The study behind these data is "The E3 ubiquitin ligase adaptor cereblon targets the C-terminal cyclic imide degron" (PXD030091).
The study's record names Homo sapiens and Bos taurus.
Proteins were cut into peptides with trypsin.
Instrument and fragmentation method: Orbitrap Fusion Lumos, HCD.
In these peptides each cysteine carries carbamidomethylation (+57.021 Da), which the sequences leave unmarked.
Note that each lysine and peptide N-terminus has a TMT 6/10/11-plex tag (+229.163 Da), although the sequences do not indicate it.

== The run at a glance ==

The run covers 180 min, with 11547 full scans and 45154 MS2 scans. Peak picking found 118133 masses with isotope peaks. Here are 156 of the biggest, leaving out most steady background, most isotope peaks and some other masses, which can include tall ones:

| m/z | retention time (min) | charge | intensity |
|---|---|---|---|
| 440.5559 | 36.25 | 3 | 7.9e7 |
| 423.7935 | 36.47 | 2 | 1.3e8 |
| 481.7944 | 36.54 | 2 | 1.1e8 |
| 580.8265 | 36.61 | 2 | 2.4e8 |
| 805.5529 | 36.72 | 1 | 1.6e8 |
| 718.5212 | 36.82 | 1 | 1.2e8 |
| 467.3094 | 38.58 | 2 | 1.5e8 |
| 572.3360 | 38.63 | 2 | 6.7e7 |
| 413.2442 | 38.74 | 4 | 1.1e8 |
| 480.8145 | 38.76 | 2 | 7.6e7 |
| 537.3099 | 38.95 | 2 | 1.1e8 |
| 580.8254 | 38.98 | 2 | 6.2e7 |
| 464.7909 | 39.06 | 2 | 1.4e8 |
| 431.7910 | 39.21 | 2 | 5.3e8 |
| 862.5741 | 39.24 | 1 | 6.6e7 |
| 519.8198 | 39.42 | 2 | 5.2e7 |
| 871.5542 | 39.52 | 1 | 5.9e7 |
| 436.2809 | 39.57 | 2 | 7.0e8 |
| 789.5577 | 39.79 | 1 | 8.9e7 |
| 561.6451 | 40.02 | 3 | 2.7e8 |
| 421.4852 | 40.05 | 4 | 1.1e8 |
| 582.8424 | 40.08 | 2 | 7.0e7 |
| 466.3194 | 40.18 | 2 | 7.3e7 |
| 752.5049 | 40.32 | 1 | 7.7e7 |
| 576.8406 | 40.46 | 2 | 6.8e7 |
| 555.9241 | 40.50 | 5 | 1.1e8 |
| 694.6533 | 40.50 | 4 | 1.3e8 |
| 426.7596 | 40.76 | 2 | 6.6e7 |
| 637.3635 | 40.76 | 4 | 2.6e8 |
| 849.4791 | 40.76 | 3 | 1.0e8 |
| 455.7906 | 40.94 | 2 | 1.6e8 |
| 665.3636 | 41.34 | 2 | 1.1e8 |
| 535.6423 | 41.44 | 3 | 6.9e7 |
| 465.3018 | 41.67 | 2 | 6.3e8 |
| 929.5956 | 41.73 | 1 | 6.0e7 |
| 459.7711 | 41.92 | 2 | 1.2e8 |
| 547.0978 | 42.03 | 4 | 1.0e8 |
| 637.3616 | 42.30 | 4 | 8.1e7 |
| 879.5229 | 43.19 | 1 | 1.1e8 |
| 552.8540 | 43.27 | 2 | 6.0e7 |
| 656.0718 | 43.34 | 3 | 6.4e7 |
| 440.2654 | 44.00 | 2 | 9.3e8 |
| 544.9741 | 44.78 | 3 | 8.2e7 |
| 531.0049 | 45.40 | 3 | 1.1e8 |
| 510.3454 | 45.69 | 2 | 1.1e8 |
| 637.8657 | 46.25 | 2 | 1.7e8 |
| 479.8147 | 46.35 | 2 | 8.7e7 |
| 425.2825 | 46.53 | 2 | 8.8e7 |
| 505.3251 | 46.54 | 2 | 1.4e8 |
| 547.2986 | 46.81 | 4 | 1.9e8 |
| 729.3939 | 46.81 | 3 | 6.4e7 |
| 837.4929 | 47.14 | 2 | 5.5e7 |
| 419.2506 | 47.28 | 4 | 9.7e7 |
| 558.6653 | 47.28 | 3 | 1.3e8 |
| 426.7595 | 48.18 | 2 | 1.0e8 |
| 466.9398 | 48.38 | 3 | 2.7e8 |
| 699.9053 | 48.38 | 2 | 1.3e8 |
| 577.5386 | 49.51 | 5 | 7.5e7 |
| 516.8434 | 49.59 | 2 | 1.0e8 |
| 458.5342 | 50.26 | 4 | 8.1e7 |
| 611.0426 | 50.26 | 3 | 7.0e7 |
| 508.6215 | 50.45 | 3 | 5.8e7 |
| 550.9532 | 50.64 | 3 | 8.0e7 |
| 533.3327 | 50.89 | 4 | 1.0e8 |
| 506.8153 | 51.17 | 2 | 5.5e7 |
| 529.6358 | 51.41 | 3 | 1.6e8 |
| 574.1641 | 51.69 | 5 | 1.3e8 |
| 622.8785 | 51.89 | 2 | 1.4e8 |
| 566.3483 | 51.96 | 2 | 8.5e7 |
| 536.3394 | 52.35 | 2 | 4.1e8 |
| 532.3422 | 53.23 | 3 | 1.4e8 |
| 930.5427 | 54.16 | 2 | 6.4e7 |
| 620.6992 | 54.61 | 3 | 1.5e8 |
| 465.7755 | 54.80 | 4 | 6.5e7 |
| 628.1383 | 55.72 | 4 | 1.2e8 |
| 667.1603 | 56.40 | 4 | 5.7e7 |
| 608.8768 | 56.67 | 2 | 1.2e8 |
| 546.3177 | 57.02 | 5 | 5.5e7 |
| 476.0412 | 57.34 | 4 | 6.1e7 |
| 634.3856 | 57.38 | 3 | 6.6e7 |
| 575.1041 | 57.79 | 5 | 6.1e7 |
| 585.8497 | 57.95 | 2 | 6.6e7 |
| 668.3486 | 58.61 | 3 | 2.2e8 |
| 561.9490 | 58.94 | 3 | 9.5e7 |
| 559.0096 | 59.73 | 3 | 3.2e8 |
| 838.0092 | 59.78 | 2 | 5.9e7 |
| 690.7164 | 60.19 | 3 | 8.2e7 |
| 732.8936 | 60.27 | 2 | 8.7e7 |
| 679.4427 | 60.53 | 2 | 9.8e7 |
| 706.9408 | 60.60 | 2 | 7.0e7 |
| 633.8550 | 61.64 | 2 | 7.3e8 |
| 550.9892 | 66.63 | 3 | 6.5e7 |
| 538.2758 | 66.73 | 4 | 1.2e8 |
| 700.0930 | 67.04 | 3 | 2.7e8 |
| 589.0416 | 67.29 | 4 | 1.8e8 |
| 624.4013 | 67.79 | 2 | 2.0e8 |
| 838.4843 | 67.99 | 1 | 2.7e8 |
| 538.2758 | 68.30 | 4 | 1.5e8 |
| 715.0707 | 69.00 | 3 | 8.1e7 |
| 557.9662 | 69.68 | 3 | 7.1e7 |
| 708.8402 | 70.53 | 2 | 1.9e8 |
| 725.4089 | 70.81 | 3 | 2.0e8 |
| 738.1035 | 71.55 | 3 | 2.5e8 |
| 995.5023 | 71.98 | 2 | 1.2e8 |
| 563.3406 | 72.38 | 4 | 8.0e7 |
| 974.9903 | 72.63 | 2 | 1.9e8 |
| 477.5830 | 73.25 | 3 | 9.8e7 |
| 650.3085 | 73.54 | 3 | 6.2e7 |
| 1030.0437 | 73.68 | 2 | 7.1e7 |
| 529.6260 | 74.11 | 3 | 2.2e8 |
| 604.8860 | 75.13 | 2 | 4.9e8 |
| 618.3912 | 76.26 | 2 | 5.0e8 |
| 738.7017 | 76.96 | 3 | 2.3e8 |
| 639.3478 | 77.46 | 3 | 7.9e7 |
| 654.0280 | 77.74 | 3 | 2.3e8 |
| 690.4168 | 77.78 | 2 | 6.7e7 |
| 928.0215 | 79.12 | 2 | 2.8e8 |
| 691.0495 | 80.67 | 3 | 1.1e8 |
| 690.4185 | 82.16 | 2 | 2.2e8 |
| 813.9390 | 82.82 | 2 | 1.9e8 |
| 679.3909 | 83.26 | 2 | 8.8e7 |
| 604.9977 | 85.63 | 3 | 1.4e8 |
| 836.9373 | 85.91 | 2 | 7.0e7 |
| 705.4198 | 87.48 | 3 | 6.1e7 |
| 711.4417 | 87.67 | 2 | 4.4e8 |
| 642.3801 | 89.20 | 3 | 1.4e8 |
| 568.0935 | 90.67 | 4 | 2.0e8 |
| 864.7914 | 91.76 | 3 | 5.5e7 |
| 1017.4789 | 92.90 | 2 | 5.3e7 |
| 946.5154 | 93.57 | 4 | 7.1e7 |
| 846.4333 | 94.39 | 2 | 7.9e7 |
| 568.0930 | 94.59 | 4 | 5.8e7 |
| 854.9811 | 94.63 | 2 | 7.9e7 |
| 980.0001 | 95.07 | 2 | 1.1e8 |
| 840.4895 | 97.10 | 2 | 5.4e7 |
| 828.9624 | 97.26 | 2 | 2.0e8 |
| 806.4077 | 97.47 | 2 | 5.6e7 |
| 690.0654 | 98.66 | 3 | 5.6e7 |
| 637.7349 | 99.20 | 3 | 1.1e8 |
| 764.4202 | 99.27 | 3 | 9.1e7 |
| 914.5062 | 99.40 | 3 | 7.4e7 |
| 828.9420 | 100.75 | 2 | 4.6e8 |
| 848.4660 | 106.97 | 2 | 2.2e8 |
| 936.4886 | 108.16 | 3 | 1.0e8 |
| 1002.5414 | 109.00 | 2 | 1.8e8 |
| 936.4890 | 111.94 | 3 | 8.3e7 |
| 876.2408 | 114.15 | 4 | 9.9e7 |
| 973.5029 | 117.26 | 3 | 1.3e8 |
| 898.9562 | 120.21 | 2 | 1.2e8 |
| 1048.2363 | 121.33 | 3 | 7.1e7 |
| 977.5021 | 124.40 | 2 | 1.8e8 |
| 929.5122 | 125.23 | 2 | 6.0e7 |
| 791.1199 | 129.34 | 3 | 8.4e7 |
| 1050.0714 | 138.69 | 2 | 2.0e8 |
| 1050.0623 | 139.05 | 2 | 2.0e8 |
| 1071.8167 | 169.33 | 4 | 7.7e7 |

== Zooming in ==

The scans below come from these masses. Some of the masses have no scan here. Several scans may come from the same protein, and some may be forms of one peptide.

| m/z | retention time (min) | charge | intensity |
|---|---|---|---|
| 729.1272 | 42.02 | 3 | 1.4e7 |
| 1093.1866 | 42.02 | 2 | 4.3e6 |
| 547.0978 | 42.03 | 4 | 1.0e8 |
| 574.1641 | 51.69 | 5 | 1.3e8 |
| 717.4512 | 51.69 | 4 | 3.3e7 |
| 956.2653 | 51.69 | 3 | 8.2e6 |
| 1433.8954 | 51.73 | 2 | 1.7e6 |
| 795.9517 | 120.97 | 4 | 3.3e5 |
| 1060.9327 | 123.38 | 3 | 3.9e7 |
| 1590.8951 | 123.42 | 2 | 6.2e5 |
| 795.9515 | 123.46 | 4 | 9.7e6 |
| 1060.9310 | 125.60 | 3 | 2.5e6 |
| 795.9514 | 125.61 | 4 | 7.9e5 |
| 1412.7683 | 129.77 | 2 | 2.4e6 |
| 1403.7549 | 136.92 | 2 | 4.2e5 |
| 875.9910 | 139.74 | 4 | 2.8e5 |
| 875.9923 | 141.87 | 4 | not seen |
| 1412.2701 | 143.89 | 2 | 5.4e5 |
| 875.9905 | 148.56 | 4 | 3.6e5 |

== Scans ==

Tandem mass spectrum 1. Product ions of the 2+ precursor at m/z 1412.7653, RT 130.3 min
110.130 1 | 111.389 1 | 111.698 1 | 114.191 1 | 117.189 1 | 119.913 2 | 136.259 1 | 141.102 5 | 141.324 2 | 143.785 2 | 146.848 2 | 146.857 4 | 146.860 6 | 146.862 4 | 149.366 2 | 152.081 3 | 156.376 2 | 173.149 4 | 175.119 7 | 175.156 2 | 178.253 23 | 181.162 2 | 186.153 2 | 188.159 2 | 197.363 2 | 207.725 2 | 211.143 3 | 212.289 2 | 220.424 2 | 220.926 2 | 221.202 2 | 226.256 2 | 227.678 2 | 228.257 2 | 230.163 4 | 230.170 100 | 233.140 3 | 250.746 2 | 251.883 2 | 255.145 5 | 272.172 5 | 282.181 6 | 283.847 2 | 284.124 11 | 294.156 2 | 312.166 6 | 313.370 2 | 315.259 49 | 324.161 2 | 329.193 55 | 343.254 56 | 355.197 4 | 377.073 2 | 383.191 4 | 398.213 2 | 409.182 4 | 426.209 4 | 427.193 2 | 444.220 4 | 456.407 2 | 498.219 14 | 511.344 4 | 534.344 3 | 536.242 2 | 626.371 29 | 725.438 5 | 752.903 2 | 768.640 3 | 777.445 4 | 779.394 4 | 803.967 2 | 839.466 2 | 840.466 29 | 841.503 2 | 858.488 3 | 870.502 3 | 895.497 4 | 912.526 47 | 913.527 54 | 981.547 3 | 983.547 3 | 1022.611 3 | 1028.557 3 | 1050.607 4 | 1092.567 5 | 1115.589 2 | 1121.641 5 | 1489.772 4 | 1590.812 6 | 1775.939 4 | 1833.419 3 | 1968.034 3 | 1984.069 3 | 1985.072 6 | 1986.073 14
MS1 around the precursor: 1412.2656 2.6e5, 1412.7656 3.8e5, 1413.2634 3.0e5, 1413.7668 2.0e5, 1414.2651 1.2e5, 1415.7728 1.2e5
Proposed peptide: IPADVDPLAITSSLSSDGVLTVN[+0.9840]GPR
Match confidence: 99%
Alternative assignments: none close
Source protein: Alpha-crystallin B chain (CRYAB, P02510)
Fragment assignments: 175.119: y_1 | 211.143: internal PL | 230.170: cleaved tag | 255.145: y_2-NH3 | 272.172: y_2 | 282.181: internal PLA | 284.124: internal PAD | 312.166: y_3-NH3 | 315.259: a_1 | 329.193: y_3 | 343.254: b_1 | 383.191: internal PADV | 426.209: y_4-H2O | 427.193: y_4-NH3 | 444.220: y_4 | 498.219: internal PADVD | 511.344: b_3 | 626.371: b_4 | 725.438: b_5 | 839.466: y_8-NH3 | 840.466: b_6 | 895.497: y_9-H2O | 1022.611: a_8 | 1050.607: b_8 | 1121.641: b_9 | 1968.034: y_20-NH3

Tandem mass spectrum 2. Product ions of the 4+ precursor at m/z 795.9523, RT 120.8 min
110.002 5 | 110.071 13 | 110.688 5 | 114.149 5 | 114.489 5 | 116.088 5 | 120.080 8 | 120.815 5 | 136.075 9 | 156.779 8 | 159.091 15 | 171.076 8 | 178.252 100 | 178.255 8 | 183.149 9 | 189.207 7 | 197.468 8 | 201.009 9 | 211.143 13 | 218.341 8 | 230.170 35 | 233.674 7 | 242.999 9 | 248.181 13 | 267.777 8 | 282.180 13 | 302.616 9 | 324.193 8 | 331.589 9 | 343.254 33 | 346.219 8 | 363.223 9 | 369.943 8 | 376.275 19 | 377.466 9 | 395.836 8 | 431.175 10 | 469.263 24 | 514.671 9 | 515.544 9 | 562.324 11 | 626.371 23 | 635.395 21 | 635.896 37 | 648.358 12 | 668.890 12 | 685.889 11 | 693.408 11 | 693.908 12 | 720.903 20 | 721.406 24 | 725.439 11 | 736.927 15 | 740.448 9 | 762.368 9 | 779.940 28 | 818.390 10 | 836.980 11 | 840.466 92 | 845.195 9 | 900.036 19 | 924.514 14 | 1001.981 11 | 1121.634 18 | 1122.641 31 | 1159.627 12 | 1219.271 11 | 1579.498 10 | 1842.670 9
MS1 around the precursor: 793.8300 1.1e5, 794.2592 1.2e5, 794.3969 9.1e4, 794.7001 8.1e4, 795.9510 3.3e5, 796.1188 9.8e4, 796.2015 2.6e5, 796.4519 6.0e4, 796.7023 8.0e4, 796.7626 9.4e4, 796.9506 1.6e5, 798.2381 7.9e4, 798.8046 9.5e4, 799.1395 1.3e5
Against scan 1, this peptide measures about 356.26 Da heavier. The peaks in common include scan 1's b_1, b_4, b_5, b_6 and b_9.
Proposed peptide: IPADVDPLAITSSLSSDGVLTVNGPRK
Match confidence: 90%
Alternative assignments: none close
Source protein: Alpha-crystallin B chain (CRYAB, P02510)
Fragment assignments: 230.170: cleaved tag | 282.180: internal PLA | 343.254: b_1 | 376.275: y_1 | 626.371: b_4 | 635.395: y_10++ | 725.439: b_5 | 779.940: y_13++ | 840.466: b_6 | 1121.634: b_9 | 1122.641: y_20++

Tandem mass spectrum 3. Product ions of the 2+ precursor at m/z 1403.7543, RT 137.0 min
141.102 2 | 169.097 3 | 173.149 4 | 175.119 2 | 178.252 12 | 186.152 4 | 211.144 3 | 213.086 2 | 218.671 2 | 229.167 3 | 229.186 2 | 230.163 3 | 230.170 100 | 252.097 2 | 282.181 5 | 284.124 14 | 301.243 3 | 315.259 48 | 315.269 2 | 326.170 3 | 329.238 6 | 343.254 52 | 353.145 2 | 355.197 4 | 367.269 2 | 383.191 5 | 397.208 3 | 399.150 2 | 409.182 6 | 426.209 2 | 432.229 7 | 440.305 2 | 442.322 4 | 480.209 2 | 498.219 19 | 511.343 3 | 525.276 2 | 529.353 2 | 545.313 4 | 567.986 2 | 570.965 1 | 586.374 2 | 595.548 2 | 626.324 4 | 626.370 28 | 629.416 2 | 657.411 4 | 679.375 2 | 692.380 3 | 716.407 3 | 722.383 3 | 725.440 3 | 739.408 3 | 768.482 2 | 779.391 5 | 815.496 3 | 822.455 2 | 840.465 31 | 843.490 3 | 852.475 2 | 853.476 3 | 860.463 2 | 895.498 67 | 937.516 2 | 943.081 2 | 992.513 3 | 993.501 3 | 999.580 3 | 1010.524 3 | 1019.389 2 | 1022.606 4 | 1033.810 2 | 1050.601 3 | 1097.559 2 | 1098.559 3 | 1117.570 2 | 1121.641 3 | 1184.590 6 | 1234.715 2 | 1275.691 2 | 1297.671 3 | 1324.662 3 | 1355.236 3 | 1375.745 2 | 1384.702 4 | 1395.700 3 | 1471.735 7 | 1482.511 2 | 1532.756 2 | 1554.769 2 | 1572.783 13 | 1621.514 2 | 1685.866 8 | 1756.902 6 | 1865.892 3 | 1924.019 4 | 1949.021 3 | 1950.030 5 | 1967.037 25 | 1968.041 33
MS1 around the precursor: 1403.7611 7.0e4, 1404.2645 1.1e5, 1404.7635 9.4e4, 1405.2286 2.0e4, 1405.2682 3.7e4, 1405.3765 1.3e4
Compared with scan 1, the neutral mass is about 18.02 Da lighter. The peaks in common include that scan's b_1, b_3, b_4, b_5, b_6, b_8, b_9 and y_1. Moved by the same mass: that scan's y_4 to 426.209.
Proposed peptide: IPADVDPLAITSSLSSDGVLTVN[-17.0265]GPR
Match confidence: 70%
Alternative assignments: none close
Source protein: Alpha-crystallin B chain (CRYAB, P02510), if the peptide is right
Fragment assignments: 141.102: internal PA-CO | 169.097: internal PA | 175.119: y_1 | 211.144: internal PL | 213.086: internal DP | 230.170: cleaved tag | 252.097: internal N[-17.0265]GP | 282.181: internal PLA | 284.124: internal PAD | 315.259: a_1 | 326.170: internal DPL | 343.254: b_1 | 383.191: internal PADV | 397.208: internal DPLA | 409.182: y_4-NH3 | 426.209: y_4 | 440.305: b_2 | 498.219: internal PADVD | 511.343: b_3 | 525.276: y_5 | 626.324: y_6 | 626.370: b_4 | 722.383: y_7-NH3 | 725.440: b_5 | 739.408: y_7 | 822.455: b_6-H2O | 840.465: b_6 | 895.498: y_9 | 937.516: b_7 | 992.513: y_10-H2O | 993.501: y_10-NH3 | 1010.524: y_10 | 1022.606: a_8 | 1050.601: b_8 | 1097.559: y_11 | 1098.559: y_11 iso1 | 1121.641: b_9 | 1184.590: y_12 | 1234.715: b_10 | 1297.671: y_13 | 1384.702: y_14 | 1471.735: y_15 | 1554.769: y_16-H2O | 1572.783: y_16 | 1685.866: y_17 | 1756.902: y_18 | 1949.021: y_20-H2O | 1950.030: y_20-NH3 | 1967.037: y_20 | 1968.041: y_20 iso1

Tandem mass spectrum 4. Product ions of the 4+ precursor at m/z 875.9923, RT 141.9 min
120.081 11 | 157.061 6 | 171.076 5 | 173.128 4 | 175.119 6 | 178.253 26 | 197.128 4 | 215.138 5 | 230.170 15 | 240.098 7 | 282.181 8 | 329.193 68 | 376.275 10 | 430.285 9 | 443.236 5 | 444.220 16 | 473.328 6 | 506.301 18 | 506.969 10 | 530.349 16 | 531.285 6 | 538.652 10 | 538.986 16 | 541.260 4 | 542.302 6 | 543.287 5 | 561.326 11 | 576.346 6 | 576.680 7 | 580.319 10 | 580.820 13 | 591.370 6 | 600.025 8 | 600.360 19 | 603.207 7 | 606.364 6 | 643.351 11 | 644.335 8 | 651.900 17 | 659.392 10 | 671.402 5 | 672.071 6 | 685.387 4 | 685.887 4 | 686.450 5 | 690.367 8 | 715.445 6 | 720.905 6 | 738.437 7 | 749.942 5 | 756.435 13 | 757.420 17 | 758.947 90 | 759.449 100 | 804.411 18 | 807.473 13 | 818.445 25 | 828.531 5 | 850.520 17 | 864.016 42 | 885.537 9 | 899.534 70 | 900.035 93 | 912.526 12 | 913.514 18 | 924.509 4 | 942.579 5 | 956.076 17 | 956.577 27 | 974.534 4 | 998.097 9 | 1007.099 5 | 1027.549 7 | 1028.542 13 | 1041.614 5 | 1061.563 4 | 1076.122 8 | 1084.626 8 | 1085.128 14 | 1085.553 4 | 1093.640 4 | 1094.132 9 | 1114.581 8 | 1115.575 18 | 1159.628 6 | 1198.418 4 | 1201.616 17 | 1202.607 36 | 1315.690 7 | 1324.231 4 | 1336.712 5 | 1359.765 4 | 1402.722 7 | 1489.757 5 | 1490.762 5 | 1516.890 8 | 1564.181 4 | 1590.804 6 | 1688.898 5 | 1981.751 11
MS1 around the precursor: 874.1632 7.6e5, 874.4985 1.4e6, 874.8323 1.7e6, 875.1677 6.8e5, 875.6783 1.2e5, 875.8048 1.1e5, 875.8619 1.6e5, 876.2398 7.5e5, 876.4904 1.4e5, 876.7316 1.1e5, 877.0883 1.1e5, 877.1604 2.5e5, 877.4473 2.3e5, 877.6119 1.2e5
Relative to scan 1, this peptide measures about 676.42 Da heavier. The peaks in common include that scan's y_1, y_3 and y_4. Shifted by that mass: that scan's b_6 to 1516.890 (b_9 here).
Proposed peptide: KYRIPADVDPLAITSSLSSDGVLTVN[+0.9840]GPR
Match confidence: 95%
Alternative assignments: none close
Source protein: Alpha-crystallin B chain (CRYAB, P02510)
Fragment assignments: 175.119: y_1 | 197.128: internal IT-H2O | 215.138: internal IT | 230.170: cleaved tag | 282.181: internal IPA | 329.193: y_3 | 444.220: y_4 | 506.301: b_9+++ | 538.652: b_10+++ | 538.986: b_10+++ iso1 | 543.287: y_5 | 576.346: b_11+++ | 576.680: b_11+++ iso1 | 600.025: b_12+++ | 644.335: y_6 | 651.900: b_7++ | 671.402: b_14+++ | 749.942: b_9-H2O++ | 757.420: y_7 | 758.947: b_9++ | 759.449: b_9++ iso1 | 807.473: b_10++ | 864.016: b_11++ | 899.534: b_12++ | 900.035: b_12++ iso1 | 913.514: y_9 | 956.076: b_13++ | 956.577: b_13++ iso1 | 1028.542: y_10 | 1084.626: b_16-H2O++ | 1085.128: b_16-NH3++ | 1093.640: b_16++ | 1094.132: b_16++ iso1 | 1115.575: y_11 | 1202.607: y_12 | 1315.690: y_13 | 1402.722: y_14 | 1489.757: y_15 | 1490.762: y_15 iso1 | 1516.890: b_9 | 1590.804: y_16

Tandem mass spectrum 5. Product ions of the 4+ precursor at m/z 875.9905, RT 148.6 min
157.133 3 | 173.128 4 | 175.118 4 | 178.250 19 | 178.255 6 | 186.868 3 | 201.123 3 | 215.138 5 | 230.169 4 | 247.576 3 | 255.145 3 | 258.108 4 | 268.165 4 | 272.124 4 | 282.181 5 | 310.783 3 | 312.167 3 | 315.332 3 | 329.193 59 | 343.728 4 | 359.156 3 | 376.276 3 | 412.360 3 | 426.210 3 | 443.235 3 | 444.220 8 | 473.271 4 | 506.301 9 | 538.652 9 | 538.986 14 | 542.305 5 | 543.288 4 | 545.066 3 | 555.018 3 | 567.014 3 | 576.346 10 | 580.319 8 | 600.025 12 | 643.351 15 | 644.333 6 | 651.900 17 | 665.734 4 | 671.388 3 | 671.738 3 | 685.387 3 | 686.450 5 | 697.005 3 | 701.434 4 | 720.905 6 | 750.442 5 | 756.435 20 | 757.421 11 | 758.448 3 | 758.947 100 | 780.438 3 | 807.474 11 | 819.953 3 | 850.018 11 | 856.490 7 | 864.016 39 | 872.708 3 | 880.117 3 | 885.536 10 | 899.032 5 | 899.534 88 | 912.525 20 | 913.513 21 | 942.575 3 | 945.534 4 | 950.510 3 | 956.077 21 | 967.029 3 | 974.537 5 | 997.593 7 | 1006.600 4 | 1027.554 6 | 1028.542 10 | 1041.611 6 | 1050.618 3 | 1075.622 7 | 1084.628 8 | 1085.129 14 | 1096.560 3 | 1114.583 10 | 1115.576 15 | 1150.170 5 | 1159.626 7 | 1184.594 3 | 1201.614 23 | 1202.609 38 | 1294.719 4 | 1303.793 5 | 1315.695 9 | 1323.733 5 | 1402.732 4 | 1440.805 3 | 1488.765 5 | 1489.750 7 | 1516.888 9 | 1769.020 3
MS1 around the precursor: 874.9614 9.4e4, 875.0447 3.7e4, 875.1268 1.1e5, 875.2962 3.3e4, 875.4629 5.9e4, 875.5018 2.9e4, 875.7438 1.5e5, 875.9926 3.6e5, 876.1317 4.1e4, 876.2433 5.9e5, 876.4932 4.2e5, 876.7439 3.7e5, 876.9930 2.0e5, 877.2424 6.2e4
Same precursor as scan 4, but 7 min later. The peaks in common include scan 4's y_6, y_7, y_9, y_10, y_11, y_12, y_13 and y_15.
Proposed peptide: KYRIPADVDPLAITSSLSSDGVLTVN[+0.9840]GPR
Match confidence: 90%
Alternative assignments: none close
Source protein: Alpha-crystallin B chain (CRYAB, P02510)
Fragment assignments: 173.128: internal SL-CO | 175.118: y_1 | 201.123: internal SL | 215.138: internal IT | 230.169: cleaved tag | 255.145: y_2-NH3 | 272.124: internal DGV | 282.181: internal IPA | 312.167: y_3-NH3 | 329.193: y_3 | 359.156: internal SDGV | 426.210: y_4-H2O | 444.220: y_4 | 506.301: b_9+++ | 538.652: b_10+++ | 538.986: b_10+++ iso1 | 543.288: y_5 | 576.346: b_11+++ | 600.025: b_12+++ | 644.333: y_6 | 651.900: b_7++ | 701.434: b_8++ | 750.442: b_9-NH3++ | 757.421: y_7 | 758.947: b_9++ | 807.474: b_10++ | 856.490: y_8 | 864.016: b_11++ | 899.534: b_12++ | 913.513: y_9 | 956.077: b_13++ | 997.593: b_14-H2O++ | 1006.600: b_14++ | 1028.542: y_10 | 1041.611: b_15-NH3++ | 1084.628: b_16-H2O++ | 1085.129: b_16-NH3++ | 1115.576: y_11 | 1150.170: b_17++ | 1184.594: y_12-H2O | 1202.609: y_12 | 1294.719: b_20++ | 1315.695: y_13 | 1489.750: y_15 | 1516.888: b_9

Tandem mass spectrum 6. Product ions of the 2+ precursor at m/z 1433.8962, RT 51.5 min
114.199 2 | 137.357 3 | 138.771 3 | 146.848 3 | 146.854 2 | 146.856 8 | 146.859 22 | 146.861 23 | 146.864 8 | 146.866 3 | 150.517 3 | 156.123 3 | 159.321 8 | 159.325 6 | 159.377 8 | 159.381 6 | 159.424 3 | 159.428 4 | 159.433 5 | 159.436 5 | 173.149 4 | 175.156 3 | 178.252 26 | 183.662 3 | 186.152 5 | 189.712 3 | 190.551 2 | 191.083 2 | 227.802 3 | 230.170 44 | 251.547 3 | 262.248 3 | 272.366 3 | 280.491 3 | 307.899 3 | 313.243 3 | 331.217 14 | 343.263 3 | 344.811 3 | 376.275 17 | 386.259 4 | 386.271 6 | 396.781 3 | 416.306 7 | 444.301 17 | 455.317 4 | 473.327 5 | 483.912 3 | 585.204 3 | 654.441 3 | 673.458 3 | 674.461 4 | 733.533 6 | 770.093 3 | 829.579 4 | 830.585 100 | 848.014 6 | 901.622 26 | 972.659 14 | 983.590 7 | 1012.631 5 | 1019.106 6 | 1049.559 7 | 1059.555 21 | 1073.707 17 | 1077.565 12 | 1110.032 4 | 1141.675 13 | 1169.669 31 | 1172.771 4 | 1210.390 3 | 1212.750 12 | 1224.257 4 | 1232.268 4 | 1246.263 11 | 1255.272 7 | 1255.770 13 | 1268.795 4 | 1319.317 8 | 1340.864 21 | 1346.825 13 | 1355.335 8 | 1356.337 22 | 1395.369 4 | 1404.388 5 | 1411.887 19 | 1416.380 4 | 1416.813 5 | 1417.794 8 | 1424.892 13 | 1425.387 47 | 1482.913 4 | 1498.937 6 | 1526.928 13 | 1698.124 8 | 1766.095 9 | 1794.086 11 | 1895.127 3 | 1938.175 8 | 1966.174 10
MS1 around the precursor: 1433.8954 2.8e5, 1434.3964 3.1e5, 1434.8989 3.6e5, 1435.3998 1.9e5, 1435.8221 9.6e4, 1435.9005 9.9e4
Proposed peptide: TIPITREEKPAVTAAPKK
Match confidence: 99%
Alternative assignments: none close
Source protein: Alpha-crystallin B chain (CRYAB, P02510)
Fragment assignments: 230.170: cleaved tag | 331.217: b_1 | 376.275: y_1 | 416.306: a_2 | 444.301: b_2 | 455.317: internal KP | 654.441: b_4 | 733.533: y_2 | 830.585: y_3 | 848.014: b_11++ | 901.622: y_4 | 972.659: y_5 | 983.590: b_14++ | 1019.106: b_15++ | 1073.707: y_6 | 1141.675: a_8 | 1169.669: b_8 | 1172.771: y_7 | 1246.263: b_17++ | 1268.795: y_17++ | 1340.864: y_9 | 1424.892: p-H2O++ | 1425.387: p-NH3++ | 1498.937: a_9 | 1526.928: b_9 | 1698.124: y_10 | 1766.095: a_12 | 1794.086: b_12 | 1895.127: b_13 | 1938.175: a_14 | 1966.174: b_14

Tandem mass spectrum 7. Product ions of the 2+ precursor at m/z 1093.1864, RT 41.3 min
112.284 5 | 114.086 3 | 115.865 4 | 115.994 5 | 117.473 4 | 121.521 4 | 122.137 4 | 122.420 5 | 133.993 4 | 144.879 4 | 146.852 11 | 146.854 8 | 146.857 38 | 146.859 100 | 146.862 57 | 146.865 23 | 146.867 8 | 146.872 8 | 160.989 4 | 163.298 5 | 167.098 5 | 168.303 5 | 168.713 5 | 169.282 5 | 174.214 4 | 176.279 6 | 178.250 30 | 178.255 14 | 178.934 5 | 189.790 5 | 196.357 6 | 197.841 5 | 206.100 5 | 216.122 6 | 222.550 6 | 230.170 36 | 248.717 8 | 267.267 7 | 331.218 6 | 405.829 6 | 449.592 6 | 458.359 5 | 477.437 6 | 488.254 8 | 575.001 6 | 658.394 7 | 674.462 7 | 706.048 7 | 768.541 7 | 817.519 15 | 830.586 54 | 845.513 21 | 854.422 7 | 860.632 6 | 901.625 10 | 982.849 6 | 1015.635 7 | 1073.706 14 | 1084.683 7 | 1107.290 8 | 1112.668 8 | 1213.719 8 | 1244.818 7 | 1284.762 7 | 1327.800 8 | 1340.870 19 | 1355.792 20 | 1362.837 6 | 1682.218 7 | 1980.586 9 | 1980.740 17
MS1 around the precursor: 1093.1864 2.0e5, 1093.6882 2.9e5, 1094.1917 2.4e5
Against scan 6, the neutral mass is about 681.42 Da lighter. Shared peaks include scan 6's y_3, y_4, y_6 and y_9. Shifted by that mass: that scan's b_8 to 488.254 (b_2 here), b_9 to 845.513 (b_3 here), b_12 to 1112.668 (b_6 here), b_13 to 1213.719 (b_7 here), b_14 to 1284.762 (b_8 here).
Proposed peptide: EEKPAVTAAPKK
Match confidence: 99%
Alternative assignments: none close
Source protein: Alpha-crystallin B chain (CRYAB, P02510)
Fragment assignments: 230.170: cleaved tag | 331.218: a_1 | 488.254: b_2 | 817.519: a_3 | 830.586: y_3 | 845.513: b_3 | 901.625: y_4 | 1073.706: y_6 | 1084.683: p-NH3++ | 1112.668: b_6 | 1213.719: b_7 | 1284.762: b_8 | 1327.800: a_9 | 1340.870: y_9 | 1355.792: b_9

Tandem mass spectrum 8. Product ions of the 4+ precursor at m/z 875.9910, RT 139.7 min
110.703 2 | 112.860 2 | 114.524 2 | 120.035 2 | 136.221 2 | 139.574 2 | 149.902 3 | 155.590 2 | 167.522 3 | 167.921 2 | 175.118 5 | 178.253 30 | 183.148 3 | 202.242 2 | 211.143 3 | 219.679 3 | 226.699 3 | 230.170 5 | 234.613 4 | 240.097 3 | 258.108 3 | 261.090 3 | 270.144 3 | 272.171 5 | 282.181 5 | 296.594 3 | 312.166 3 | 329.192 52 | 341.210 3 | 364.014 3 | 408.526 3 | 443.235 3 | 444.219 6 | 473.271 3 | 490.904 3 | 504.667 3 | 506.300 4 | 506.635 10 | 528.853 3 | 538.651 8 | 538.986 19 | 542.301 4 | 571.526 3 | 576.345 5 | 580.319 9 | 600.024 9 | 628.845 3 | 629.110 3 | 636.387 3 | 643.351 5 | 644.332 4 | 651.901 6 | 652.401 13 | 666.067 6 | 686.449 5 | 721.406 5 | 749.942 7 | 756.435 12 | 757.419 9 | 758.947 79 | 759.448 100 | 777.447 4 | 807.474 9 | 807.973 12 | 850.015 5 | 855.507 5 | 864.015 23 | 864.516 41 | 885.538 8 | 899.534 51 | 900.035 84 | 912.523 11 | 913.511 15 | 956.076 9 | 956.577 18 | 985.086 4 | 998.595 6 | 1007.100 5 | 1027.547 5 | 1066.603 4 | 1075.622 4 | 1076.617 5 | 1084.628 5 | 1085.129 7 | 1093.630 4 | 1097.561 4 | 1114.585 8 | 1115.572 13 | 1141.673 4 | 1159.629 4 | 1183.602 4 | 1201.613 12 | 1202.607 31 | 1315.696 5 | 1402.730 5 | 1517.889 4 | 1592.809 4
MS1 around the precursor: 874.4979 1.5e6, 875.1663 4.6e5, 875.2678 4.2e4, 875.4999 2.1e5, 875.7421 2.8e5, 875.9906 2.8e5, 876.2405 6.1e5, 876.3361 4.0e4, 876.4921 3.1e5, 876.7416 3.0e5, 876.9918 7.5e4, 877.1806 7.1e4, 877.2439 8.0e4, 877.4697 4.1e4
Proposed peptide: KYRIPADVDPLAITSSLSSDGVLTVN[+0.9840]GPR
Match confidence: 45%
Alternative assignments: KYRIPADVDPLAITSSLSSDGVLTVNGPR at M+1 (confidence 35%)
Source protein: Alpha-crystallin B chain (CRYAB, P02510), if the peptide is right
Fragment assignments (top candidate): 175.118: y_1 | 183.148: internal IP-CO | 211.143: internal IP | 230.170: cleaved tag | 272.171: y_2 | 282.181: internal IPA | 312.166: y_3-NH3 | 329.192: y_3 | 444.219: y_4 | 506.300: b_9+++ | 538.651: b_10+++ | 576.345: b_11+++ | 600.024: b_12+++ | 644.332: y_6 | 651.901: b_7++ | 749.942: b_9-H2O++ | 757.419: y_7 | 758.947: b_9++ | 759.448: b_9++ iso1 | 807.474: b_10++ | 807.973: b_10++ iso1 | 855.507: b_11-NH3++ | 864.015: b_11++ | 864.516: b_11++ iso1 | 899.534: b_12++ | 900.035: b_12++ iso1 | 913.511: y_9 | 956.076: b_13++ | 956.577: b_13++ iso1 | 1084.628: b_16-H2O++ | 1085.129: b_16-H2O++ iso1 | 1093.630: b_16++ | 1097.561: y_11-H2O | 1115.572: y_11 | 1202.607: y_12

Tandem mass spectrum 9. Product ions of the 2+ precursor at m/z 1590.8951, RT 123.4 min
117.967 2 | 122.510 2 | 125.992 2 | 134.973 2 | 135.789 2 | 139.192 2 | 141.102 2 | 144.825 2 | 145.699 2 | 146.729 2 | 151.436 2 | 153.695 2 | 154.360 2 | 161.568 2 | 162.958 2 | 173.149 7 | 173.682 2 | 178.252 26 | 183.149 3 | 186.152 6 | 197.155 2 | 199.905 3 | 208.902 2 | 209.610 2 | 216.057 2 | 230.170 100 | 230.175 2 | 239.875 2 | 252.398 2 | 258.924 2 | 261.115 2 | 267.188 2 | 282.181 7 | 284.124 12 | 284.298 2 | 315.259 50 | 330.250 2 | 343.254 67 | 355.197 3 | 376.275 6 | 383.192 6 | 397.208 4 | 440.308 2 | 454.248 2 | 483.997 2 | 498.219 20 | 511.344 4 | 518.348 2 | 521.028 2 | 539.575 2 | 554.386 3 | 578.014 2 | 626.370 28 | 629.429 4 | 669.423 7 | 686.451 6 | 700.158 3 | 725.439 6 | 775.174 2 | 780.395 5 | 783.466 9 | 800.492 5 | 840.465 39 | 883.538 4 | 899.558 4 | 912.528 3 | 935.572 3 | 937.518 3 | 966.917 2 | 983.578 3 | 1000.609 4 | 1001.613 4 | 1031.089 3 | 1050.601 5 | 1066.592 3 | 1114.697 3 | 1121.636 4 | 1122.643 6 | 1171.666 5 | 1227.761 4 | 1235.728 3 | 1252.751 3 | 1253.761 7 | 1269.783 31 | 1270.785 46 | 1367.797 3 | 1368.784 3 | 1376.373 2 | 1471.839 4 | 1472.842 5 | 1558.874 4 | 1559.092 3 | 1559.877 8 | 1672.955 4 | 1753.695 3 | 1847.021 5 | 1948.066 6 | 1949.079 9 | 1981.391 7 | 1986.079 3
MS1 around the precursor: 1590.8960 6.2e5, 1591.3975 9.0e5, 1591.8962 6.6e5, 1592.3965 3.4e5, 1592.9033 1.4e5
The same neutral mass as scan 2, at another charge, but 3 min later. The peaks in common include scan 2's b_1, b_4, b_5, b_6, b_9, y_1 and y_20++.
Proposed peptide: IPADVDPLAITSSLSSDGVLTVNGPRK
Match confidence: 99%
Alternative assignments: none close
Source protein: Alpha-crystallin B chain (CRYAB, P02510)
Fragment assignments: 230.170: cleaved tag | 282.181: internal PLA | 284.124: internal PAD | 315.259: a_1 | 343.254: b_1 | 376.275: y_1 | 383.192: internal PADV | 397.208: internal DPLA | 440.308: b_2 | 498.219: internal PADVD | 511.344: b_3 | 626.370: b_4 | 629.429: y_3 | 669.423: y_4-NH3 | 686.451: y_4 | 725.439: b_5 | 783.466: y_5-NH3 | 800.492: y_5 | 840.465: b_6 | 899.558: y_6 | 937.518: b_7 | 983.578: y_7-NH3 | 1000.609: y_7 | 1001.613: y_7 iso1 | 1050.601: b_8 | 1121.636: b_9 | 1122.643: y_20++ | 1252.751: y_10-NH3 | 1269.783: y_10 | 1270.785: y_10 iso1 | 1471.839: y_12 | 1472.842: y_12 iso1 | 1558.874: y_13

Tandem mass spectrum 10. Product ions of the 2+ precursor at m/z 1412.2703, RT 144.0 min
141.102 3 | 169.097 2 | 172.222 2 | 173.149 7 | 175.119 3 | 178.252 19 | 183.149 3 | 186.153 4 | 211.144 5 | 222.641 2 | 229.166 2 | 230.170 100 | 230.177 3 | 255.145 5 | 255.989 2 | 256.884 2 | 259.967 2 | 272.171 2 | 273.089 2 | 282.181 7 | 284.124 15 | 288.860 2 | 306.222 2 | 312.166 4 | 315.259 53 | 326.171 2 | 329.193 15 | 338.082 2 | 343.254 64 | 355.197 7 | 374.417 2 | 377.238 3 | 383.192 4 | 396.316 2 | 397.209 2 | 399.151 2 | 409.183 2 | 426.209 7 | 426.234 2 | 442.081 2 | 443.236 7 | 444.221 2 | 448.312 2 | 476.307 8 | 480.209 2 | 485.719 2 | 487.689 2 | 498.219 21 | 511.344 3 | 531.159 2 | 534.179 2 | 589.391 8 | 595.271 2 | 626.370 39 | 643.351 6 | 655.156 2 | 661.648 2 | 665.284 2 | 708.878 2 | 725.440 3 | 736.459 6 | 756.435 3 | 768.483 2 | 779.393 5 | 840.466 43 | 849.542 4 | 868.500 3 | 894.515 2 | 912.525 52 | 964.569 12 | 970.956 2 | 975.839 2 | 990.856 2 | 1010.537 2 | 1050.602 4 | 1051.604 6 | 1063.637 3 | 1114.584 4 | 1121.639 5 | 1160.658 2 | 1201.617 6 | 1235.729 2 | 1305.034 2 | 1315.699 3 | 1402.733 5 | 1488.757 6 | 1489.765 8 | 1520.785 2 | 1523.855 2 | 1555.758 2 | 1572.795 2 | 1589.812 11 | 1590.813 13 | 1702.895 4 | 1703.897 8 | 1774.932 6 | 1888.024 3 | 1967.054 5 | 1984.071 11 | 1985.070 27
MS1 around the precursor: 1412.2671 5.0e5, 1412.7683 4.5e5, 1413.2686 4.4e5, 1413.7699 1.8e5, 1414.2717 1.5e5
Compared with scan 1, this peptide measures about 0.99 Da lighter. Recurring here: scan 1's b_4, b_5, b_6, b_8, b_9, y_1, y_2 and y_3. Moved by the same mass: scan 1's y_4 to 443.236.
Proposed peptide: IPADVDPLAITSSLSSDGVLTVNGPR
Match confidence: 99%
Alternative assignments: none close
Source protein: Alpha-crystallin B chain (CRYAB, P02510)
Fragment assignments: 141.102: internal PA-CO | 169.097: internal PA | 175.119: y_1 | 183.149: internal PL-CO | 211.144: internal PL | 230.170: cleaved tag | 255.145: y_2-NH3 | 272.171: y_2 | 282.181: internal PLA | 284.124: internal PAD | 312.166: y_3-NH3 | 315.259: a_1 | 326.171: internal DPL | 329.193: y_3 | 343.254: b_1 | 383.192: internal PADV | 397.209: internal DPLA | 426.209: y_4-NH3 | 443.236: y_4 | 498.219: internal PADVD | 511.344: b_3 | 595.271: internal PADVDP | 626.370: b_4 | 643.351: y_6 | 725.440: b_5 | 756.435: y_7 | 840.466: b_6 | 894.515: y_9-H2O | 912.525: y_9 | 1050.602: b_8 | 1114.584: y_11 | 1121.639: b_9 | 1201.617: y_12 | 1488.757: y_15 | 1489.765: y_15 iso1 | 1572.795: y_16-NH3 | 1589.812: y_16 | 1590.813: y_16 iso1 | 1702.895: y_17 | 1967.054: y_20-NH3 | 1984.071: y_20

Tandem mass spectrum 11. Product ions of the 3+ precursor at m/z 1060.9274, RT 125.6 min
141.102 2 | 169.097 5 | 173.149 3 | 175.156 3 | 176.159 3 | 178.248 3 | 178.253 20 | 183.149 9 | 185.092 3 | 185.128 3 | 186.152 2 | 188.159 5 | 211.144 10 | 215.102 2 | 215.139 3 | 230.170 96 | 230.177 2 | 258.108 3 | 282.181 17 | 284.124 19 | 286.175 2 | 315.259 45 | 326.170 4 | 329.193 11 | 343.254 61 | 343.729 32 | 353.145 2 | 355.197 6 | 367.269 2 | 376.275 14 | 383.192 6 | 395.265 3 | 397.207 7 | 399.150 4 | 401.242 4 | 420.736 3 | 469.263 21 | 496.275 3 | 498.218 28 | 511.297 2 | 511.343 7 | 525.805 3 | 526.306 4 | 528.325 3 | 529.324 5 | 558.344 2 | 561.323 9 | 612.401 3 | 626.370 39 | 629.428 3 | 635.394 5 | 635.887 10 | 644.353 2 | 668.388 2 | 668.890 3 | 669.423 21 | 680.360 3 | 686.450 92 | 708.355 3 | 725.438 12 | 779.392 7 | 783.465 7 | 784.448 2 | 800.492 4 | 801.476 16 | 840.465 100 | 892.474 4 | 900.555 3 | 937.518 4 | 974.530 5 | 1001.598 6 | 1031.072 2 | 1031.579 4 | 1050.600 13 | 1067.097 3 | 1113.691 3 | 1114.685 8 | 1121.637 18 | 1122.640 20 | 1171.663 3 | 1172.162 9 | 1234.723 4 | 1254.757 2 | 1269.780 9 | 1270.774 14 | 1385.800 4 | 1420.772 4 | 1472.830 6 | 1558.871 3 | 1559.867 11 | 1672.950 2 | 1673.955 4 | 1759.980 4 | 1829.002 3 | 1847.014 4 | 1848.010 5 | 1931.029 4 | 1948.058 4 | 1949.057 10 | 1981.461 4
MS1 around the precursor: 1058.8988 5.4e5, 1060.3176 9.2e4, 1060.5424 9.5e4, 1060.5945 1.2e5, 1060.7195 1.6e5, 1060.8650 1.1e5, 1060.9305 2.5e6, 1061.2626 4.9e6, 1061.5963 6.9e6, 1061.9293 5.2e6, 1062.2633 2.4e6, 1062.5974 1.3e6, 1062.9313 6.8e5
The same neutral mass as scan 9, at another charge, but 2 min later. The peaks in common include that scan's b_9, y_1, y_3, y_4, y_5, y_10, y_13 and y_20++.
Proposed peptide: IPADVDPLAITSSLSSDGVLTVNGPRK
Match confidence: 99%
Alternative assignments: none close
Source protein: Alpha-crystallin B chain (CRYAB, P02510)
Fragment assignments: 141.102: internal PA-CO | 169.097: internal PA | 183.149: internal PL-CO | 185.128: internal LA | 211.144: internal PL | 215.102: internal DV | 215.139: internal IT | 230.170: cleaved tag | 282.181: internal PLA | 284.124: internal PAD | 286.175: internal AIT | 315.259: a_1 | 326.170: internal DPL | 343.254: b_1 | 343.729: y_4++ | 376.275: y_1 | 383.192: internal PADV | 395.265: internal PLAI | 397.207: internal DPLA | 498.218: internal PADVD | 511.343: b_3 | 612.401: y_3-NH3 | 626.370: b_4 | 629.428: y_3 | 635.394: y_10++ | 669.423: y_4-NH3 | 686.450: y_4 | 725.438: b_5 | 783.465: y_5-NH3 | 800.492: y_5 | 840.465: b_6 | 937.518: b_7 | 1050.600: b_8 | 1113.691: y_8 | 1121.637: b_9 | 1122.640: y_20++ | 1234.723: b_10 | 1269.780: y_10 | 1558.871: y_13 | 1829.002: y_16-NH3

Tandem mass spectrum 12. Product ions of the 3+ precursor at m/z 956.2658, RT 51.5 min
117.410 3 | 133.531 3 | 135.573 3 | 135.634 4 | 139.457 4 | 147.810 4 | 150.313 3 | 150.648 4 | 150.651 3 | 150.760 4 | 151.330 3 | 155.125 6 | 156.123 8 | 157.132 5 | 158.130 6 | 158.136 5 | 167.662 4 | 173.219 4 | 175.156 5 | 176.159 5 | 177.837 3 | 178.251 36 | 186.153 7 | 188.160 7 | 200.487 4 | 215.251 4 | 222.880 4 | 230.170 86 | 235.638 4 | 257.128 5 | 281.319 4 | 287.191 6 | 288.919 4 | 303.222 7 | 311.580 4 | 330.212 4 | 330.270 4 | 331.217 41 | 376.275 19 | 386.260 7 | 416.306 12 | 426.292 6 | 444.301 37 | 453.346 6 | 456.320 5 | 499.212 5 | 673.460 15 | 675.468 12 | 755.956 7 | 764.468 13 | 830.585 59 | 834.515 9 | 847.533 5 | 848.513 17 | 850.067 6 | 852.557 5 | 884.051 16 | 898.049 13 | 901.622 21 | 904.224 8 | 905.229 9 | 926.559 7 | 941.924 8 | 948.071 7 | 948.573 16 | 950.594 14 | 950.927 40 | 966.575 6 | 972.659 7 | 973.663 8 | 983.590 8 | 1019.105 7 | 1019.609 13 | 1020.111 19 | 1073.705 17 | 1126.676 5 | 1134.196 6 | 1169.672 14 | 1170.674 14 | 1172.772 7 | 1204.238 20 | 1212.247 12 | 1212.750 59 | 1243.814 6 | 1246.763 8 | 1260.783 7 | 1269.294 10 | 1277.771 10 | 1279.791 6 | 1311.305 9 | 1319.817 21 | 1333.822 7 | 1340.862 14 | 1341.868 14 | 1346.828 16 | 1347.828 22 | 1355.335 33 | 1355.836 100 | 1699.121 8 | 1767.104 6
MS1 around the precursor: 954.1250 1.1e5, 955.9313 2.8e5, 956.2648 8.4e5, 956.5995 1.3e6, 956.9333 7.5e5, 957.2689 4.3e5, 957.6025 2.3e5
The same neutral mass as scan 6, at another charge and at about the same time. Recurring here: scan 6's b_15++, y_1, y_3, y_4, y_5, y_6, y_7 and y_9.
Proposed peptide: TIPITREEKPAVTAAPKK
Match confidence: 99%
Alternative assignments: none close
Source protein: Alpha-crystallin B chain (CRYAB, P02510)
Fragment assignments: 230.170: cleaved tag | 303.222: a_1 | 331.217: b_1 | 376.275: y_1 | 416.306: a_2 | 426.292: b_2-H2O | 444.301: b_2 | 830.585: y_3 | 901.622: y_4 | 948.071: b_13++ | 948.573: b_13++ iso1 | 950.594: p-NH3+++ | 950.927: p-NH3+++ iso1 | 972.659: y_5 | 973.663: y_5 iso1 | 983.590: b_14++ | 1019.105: b_15++ | 1019.609: b_15++ iso1 | 1020.111: b_15++ iso2 | 1073.705: y_6 | 1169.672: b_8 | 1170.674: b_8 iso1 | 1172.772: y_7 | 1212.247: y_16++ | 1243.814: y_8 | 1340.862: y_9 | 1341.868: y_9 iso1

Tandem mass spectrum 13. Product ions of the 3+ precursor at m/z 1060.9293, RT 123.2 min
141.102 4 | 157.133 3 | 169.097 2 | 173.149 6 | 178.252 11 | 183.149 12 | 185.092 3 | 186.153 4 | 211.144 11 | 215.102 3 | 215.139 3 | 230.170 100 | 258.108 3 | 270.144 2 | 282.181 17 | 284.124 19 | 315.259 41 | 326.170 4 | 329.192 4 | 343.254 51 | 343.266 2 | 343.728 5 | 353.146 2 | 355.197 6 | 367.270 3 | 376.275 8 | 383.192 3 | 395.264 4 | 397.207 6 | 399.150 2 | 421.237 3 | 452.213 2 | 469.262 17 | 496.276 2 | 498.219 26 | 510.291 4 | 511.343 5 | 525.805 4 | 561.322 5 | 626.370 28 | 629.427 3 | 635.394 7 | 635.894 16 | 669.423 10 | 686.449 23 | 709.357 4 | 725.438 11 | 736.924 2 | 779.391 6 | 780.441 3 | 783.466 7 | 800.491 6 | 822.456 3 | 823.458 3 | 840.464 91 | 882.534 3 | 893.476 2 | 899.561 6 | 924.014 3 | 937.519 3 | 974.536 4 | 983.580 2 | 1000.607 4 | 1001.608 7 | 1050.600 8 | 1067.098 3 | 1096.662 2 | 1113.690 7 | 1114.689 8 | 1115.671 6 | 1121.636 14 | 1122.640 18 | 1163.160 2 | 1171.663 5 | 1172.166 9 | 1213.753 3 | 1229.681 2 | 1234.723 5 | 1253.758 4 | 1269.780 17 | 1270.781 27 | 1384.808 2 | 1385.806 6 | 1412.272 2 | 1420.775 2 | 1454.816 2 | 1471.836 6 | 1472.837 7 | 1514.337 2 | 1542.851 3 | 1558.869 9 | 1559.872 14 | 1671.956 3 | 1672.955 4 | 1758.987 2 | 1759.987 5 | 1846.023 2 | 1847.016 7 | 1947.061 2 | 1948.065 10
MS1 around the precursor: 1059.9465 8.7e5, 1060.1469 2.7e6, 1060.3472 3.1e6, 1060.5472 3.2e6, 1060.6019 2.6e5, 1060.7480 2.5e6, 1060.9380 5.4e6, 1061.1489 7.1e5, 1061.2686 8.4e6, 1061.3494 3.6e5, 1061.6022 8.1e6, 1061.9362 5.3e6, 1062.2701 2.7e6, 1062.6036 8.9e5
Same precursor as scan 11, but 2 min earlier. Recurring here: scan 11's y_4, y_4++, y_5, y_8, y_10, y_10++, y_13 and y_20++.
Proposed peptide: IPADVDPLAITSSLSSDGVLTVNGPRK
Match confidence: 99%
Alternative assignments: none close
Source protein: Alpha-crystallin B chain (CRYAB, P02510)
Fragment assignments: 141.102: internal PA-CO | 169.097: internal PA | 183.149: internal PL-CO | 211.144: internal PL | 215.102: internal DV | 215.139: internal IT | 230.170: cleaved tag | 282.181: internal PLA | 284.124: internal PAD | 315.259: a_1 | 326.170: internal DPL | 343.254: b_1 | 343.728: y_4++ | 376.275: y_1 | 383.192: internal PADV | 395.264: internal PLAI | 397.207: internal DPLA | 498.219: internal PADVD | 511.343: b_3 | 626.370: b_4 | 629.427: y_3 | 635.394: y_10++ | 669.423: y_4-NH3 | 686.449: y_4 | 725.438: b_5 | 783.466: y_5-NH3 | 800.491: y_5 | 822.456: b_6-H2O | 840.464: b_6 | 882.534: y_6-NH3 | 899.561: y_6 | 937.519: b_7 | 983.580: y_7-NH3 | 1000.607: y_7 | 1050.600: b_8 | 1096.662: y_8-NH3 | 1113.690: y_8 | 1114.689: y_8 iso1 | 1121.636: b_9 | 1122.640: y_20++ | 1234.723: b_10 | 1269.780: y_10 | 1384.808: y_11 | 1454.816: y_12-NH3 | 1471.836: y_12 | 1472.837: y_12 iso1 | 1558.869: y_13 | 1559.872: y_13 iso1 | 1671.956: y_14 | 1672.955: y_14 iso1 | 1758.987: y_15 | 1846.023: y_16 | 1947.061: y_17

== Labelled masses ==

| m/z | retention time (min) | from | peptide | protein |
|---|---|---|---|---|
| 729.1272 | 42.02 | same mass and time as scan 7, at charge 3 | EEKPAVTAAPKK | CRYAB |
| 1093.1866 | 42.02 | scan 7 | EEKPAVTAAPKK | CRYAB |
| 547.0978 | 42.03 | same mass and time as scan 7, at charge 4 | EEKPAVTAAPKK | CRYAB |
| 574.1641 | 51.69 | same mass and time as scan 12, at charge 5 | TIPITREEKPAVTAAPKK | CRYAB |
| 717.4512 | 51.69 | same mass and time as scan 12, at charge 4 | TIPITREEKPAVTAAPKK | CRYAB |
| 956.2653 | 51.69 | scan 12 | TIPITREEKPAVTAAPKK | CRYAB |
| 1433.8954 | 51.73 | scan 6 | TIPITREEKPAVTAAPKK | CRYAB |
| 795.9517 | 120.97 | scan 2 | IPADVDPLAITSSLSSDGVLTVNGPRK | CRYAB |
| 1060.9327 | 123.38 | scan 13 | IPADVDPLAITSSLSSDGVLTVNGPRK | CRYAB |
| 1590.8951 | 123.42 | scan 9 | IPADVDPLAITSSLSSDGVLTVNGPRK | CRYAB |
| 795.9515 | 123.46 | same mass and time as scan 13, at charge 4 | IPADVDPLAITSSLSSDGVLTVNGPRK | CRYAB |
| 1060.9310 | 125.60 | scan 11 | IPADVDPLAITSSLSSDGVLTVNGPRK | CRYAB |
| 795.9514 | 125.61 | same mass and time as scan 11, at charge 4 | IPADVDPLAITSSLSSDGVLTVNGPRK | CRYAB |
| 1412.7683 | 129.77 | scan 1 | IPADVDPLAITSSLSSDGVLTVN[+0.9840]GPR | CRYAB |
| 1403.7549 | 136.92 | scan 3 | IPADVDPLAITSSLSSDGVLTVN[-17.0265]GPR (uncertain) | CRYAB, if the peptide is right |
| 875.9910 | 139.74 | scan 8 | KYRIPADVDPLAITSSLSSDGVLTVN[+0.9840]GPR (only a guess) | CRYAB, if the peptide is right |
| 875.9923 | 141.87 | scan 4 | KYRIPADVDPLAITSSLSSDGVLTVN[+0.9840]GPR | CRYAB |
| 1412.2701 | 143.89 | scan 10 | IPADVDPLAITSSLSSDGVLTVNGPR | CRYAB |
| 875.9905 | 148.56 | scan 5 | KYRIPADVDPLAITSSLSSDGVLTVN[+0.9840]GPR | CRYAB |

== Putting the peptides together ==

- Scans 1, 2, 4, 5, 6, 7, 9, 10, 11, 12 and 13: 5 peptides of Alpha-crystallin B chain (CRYAB, P02510). These scans cover residues 121-150 and 158-175 of its 175 residues. Scans 3 and 8 may belong here too.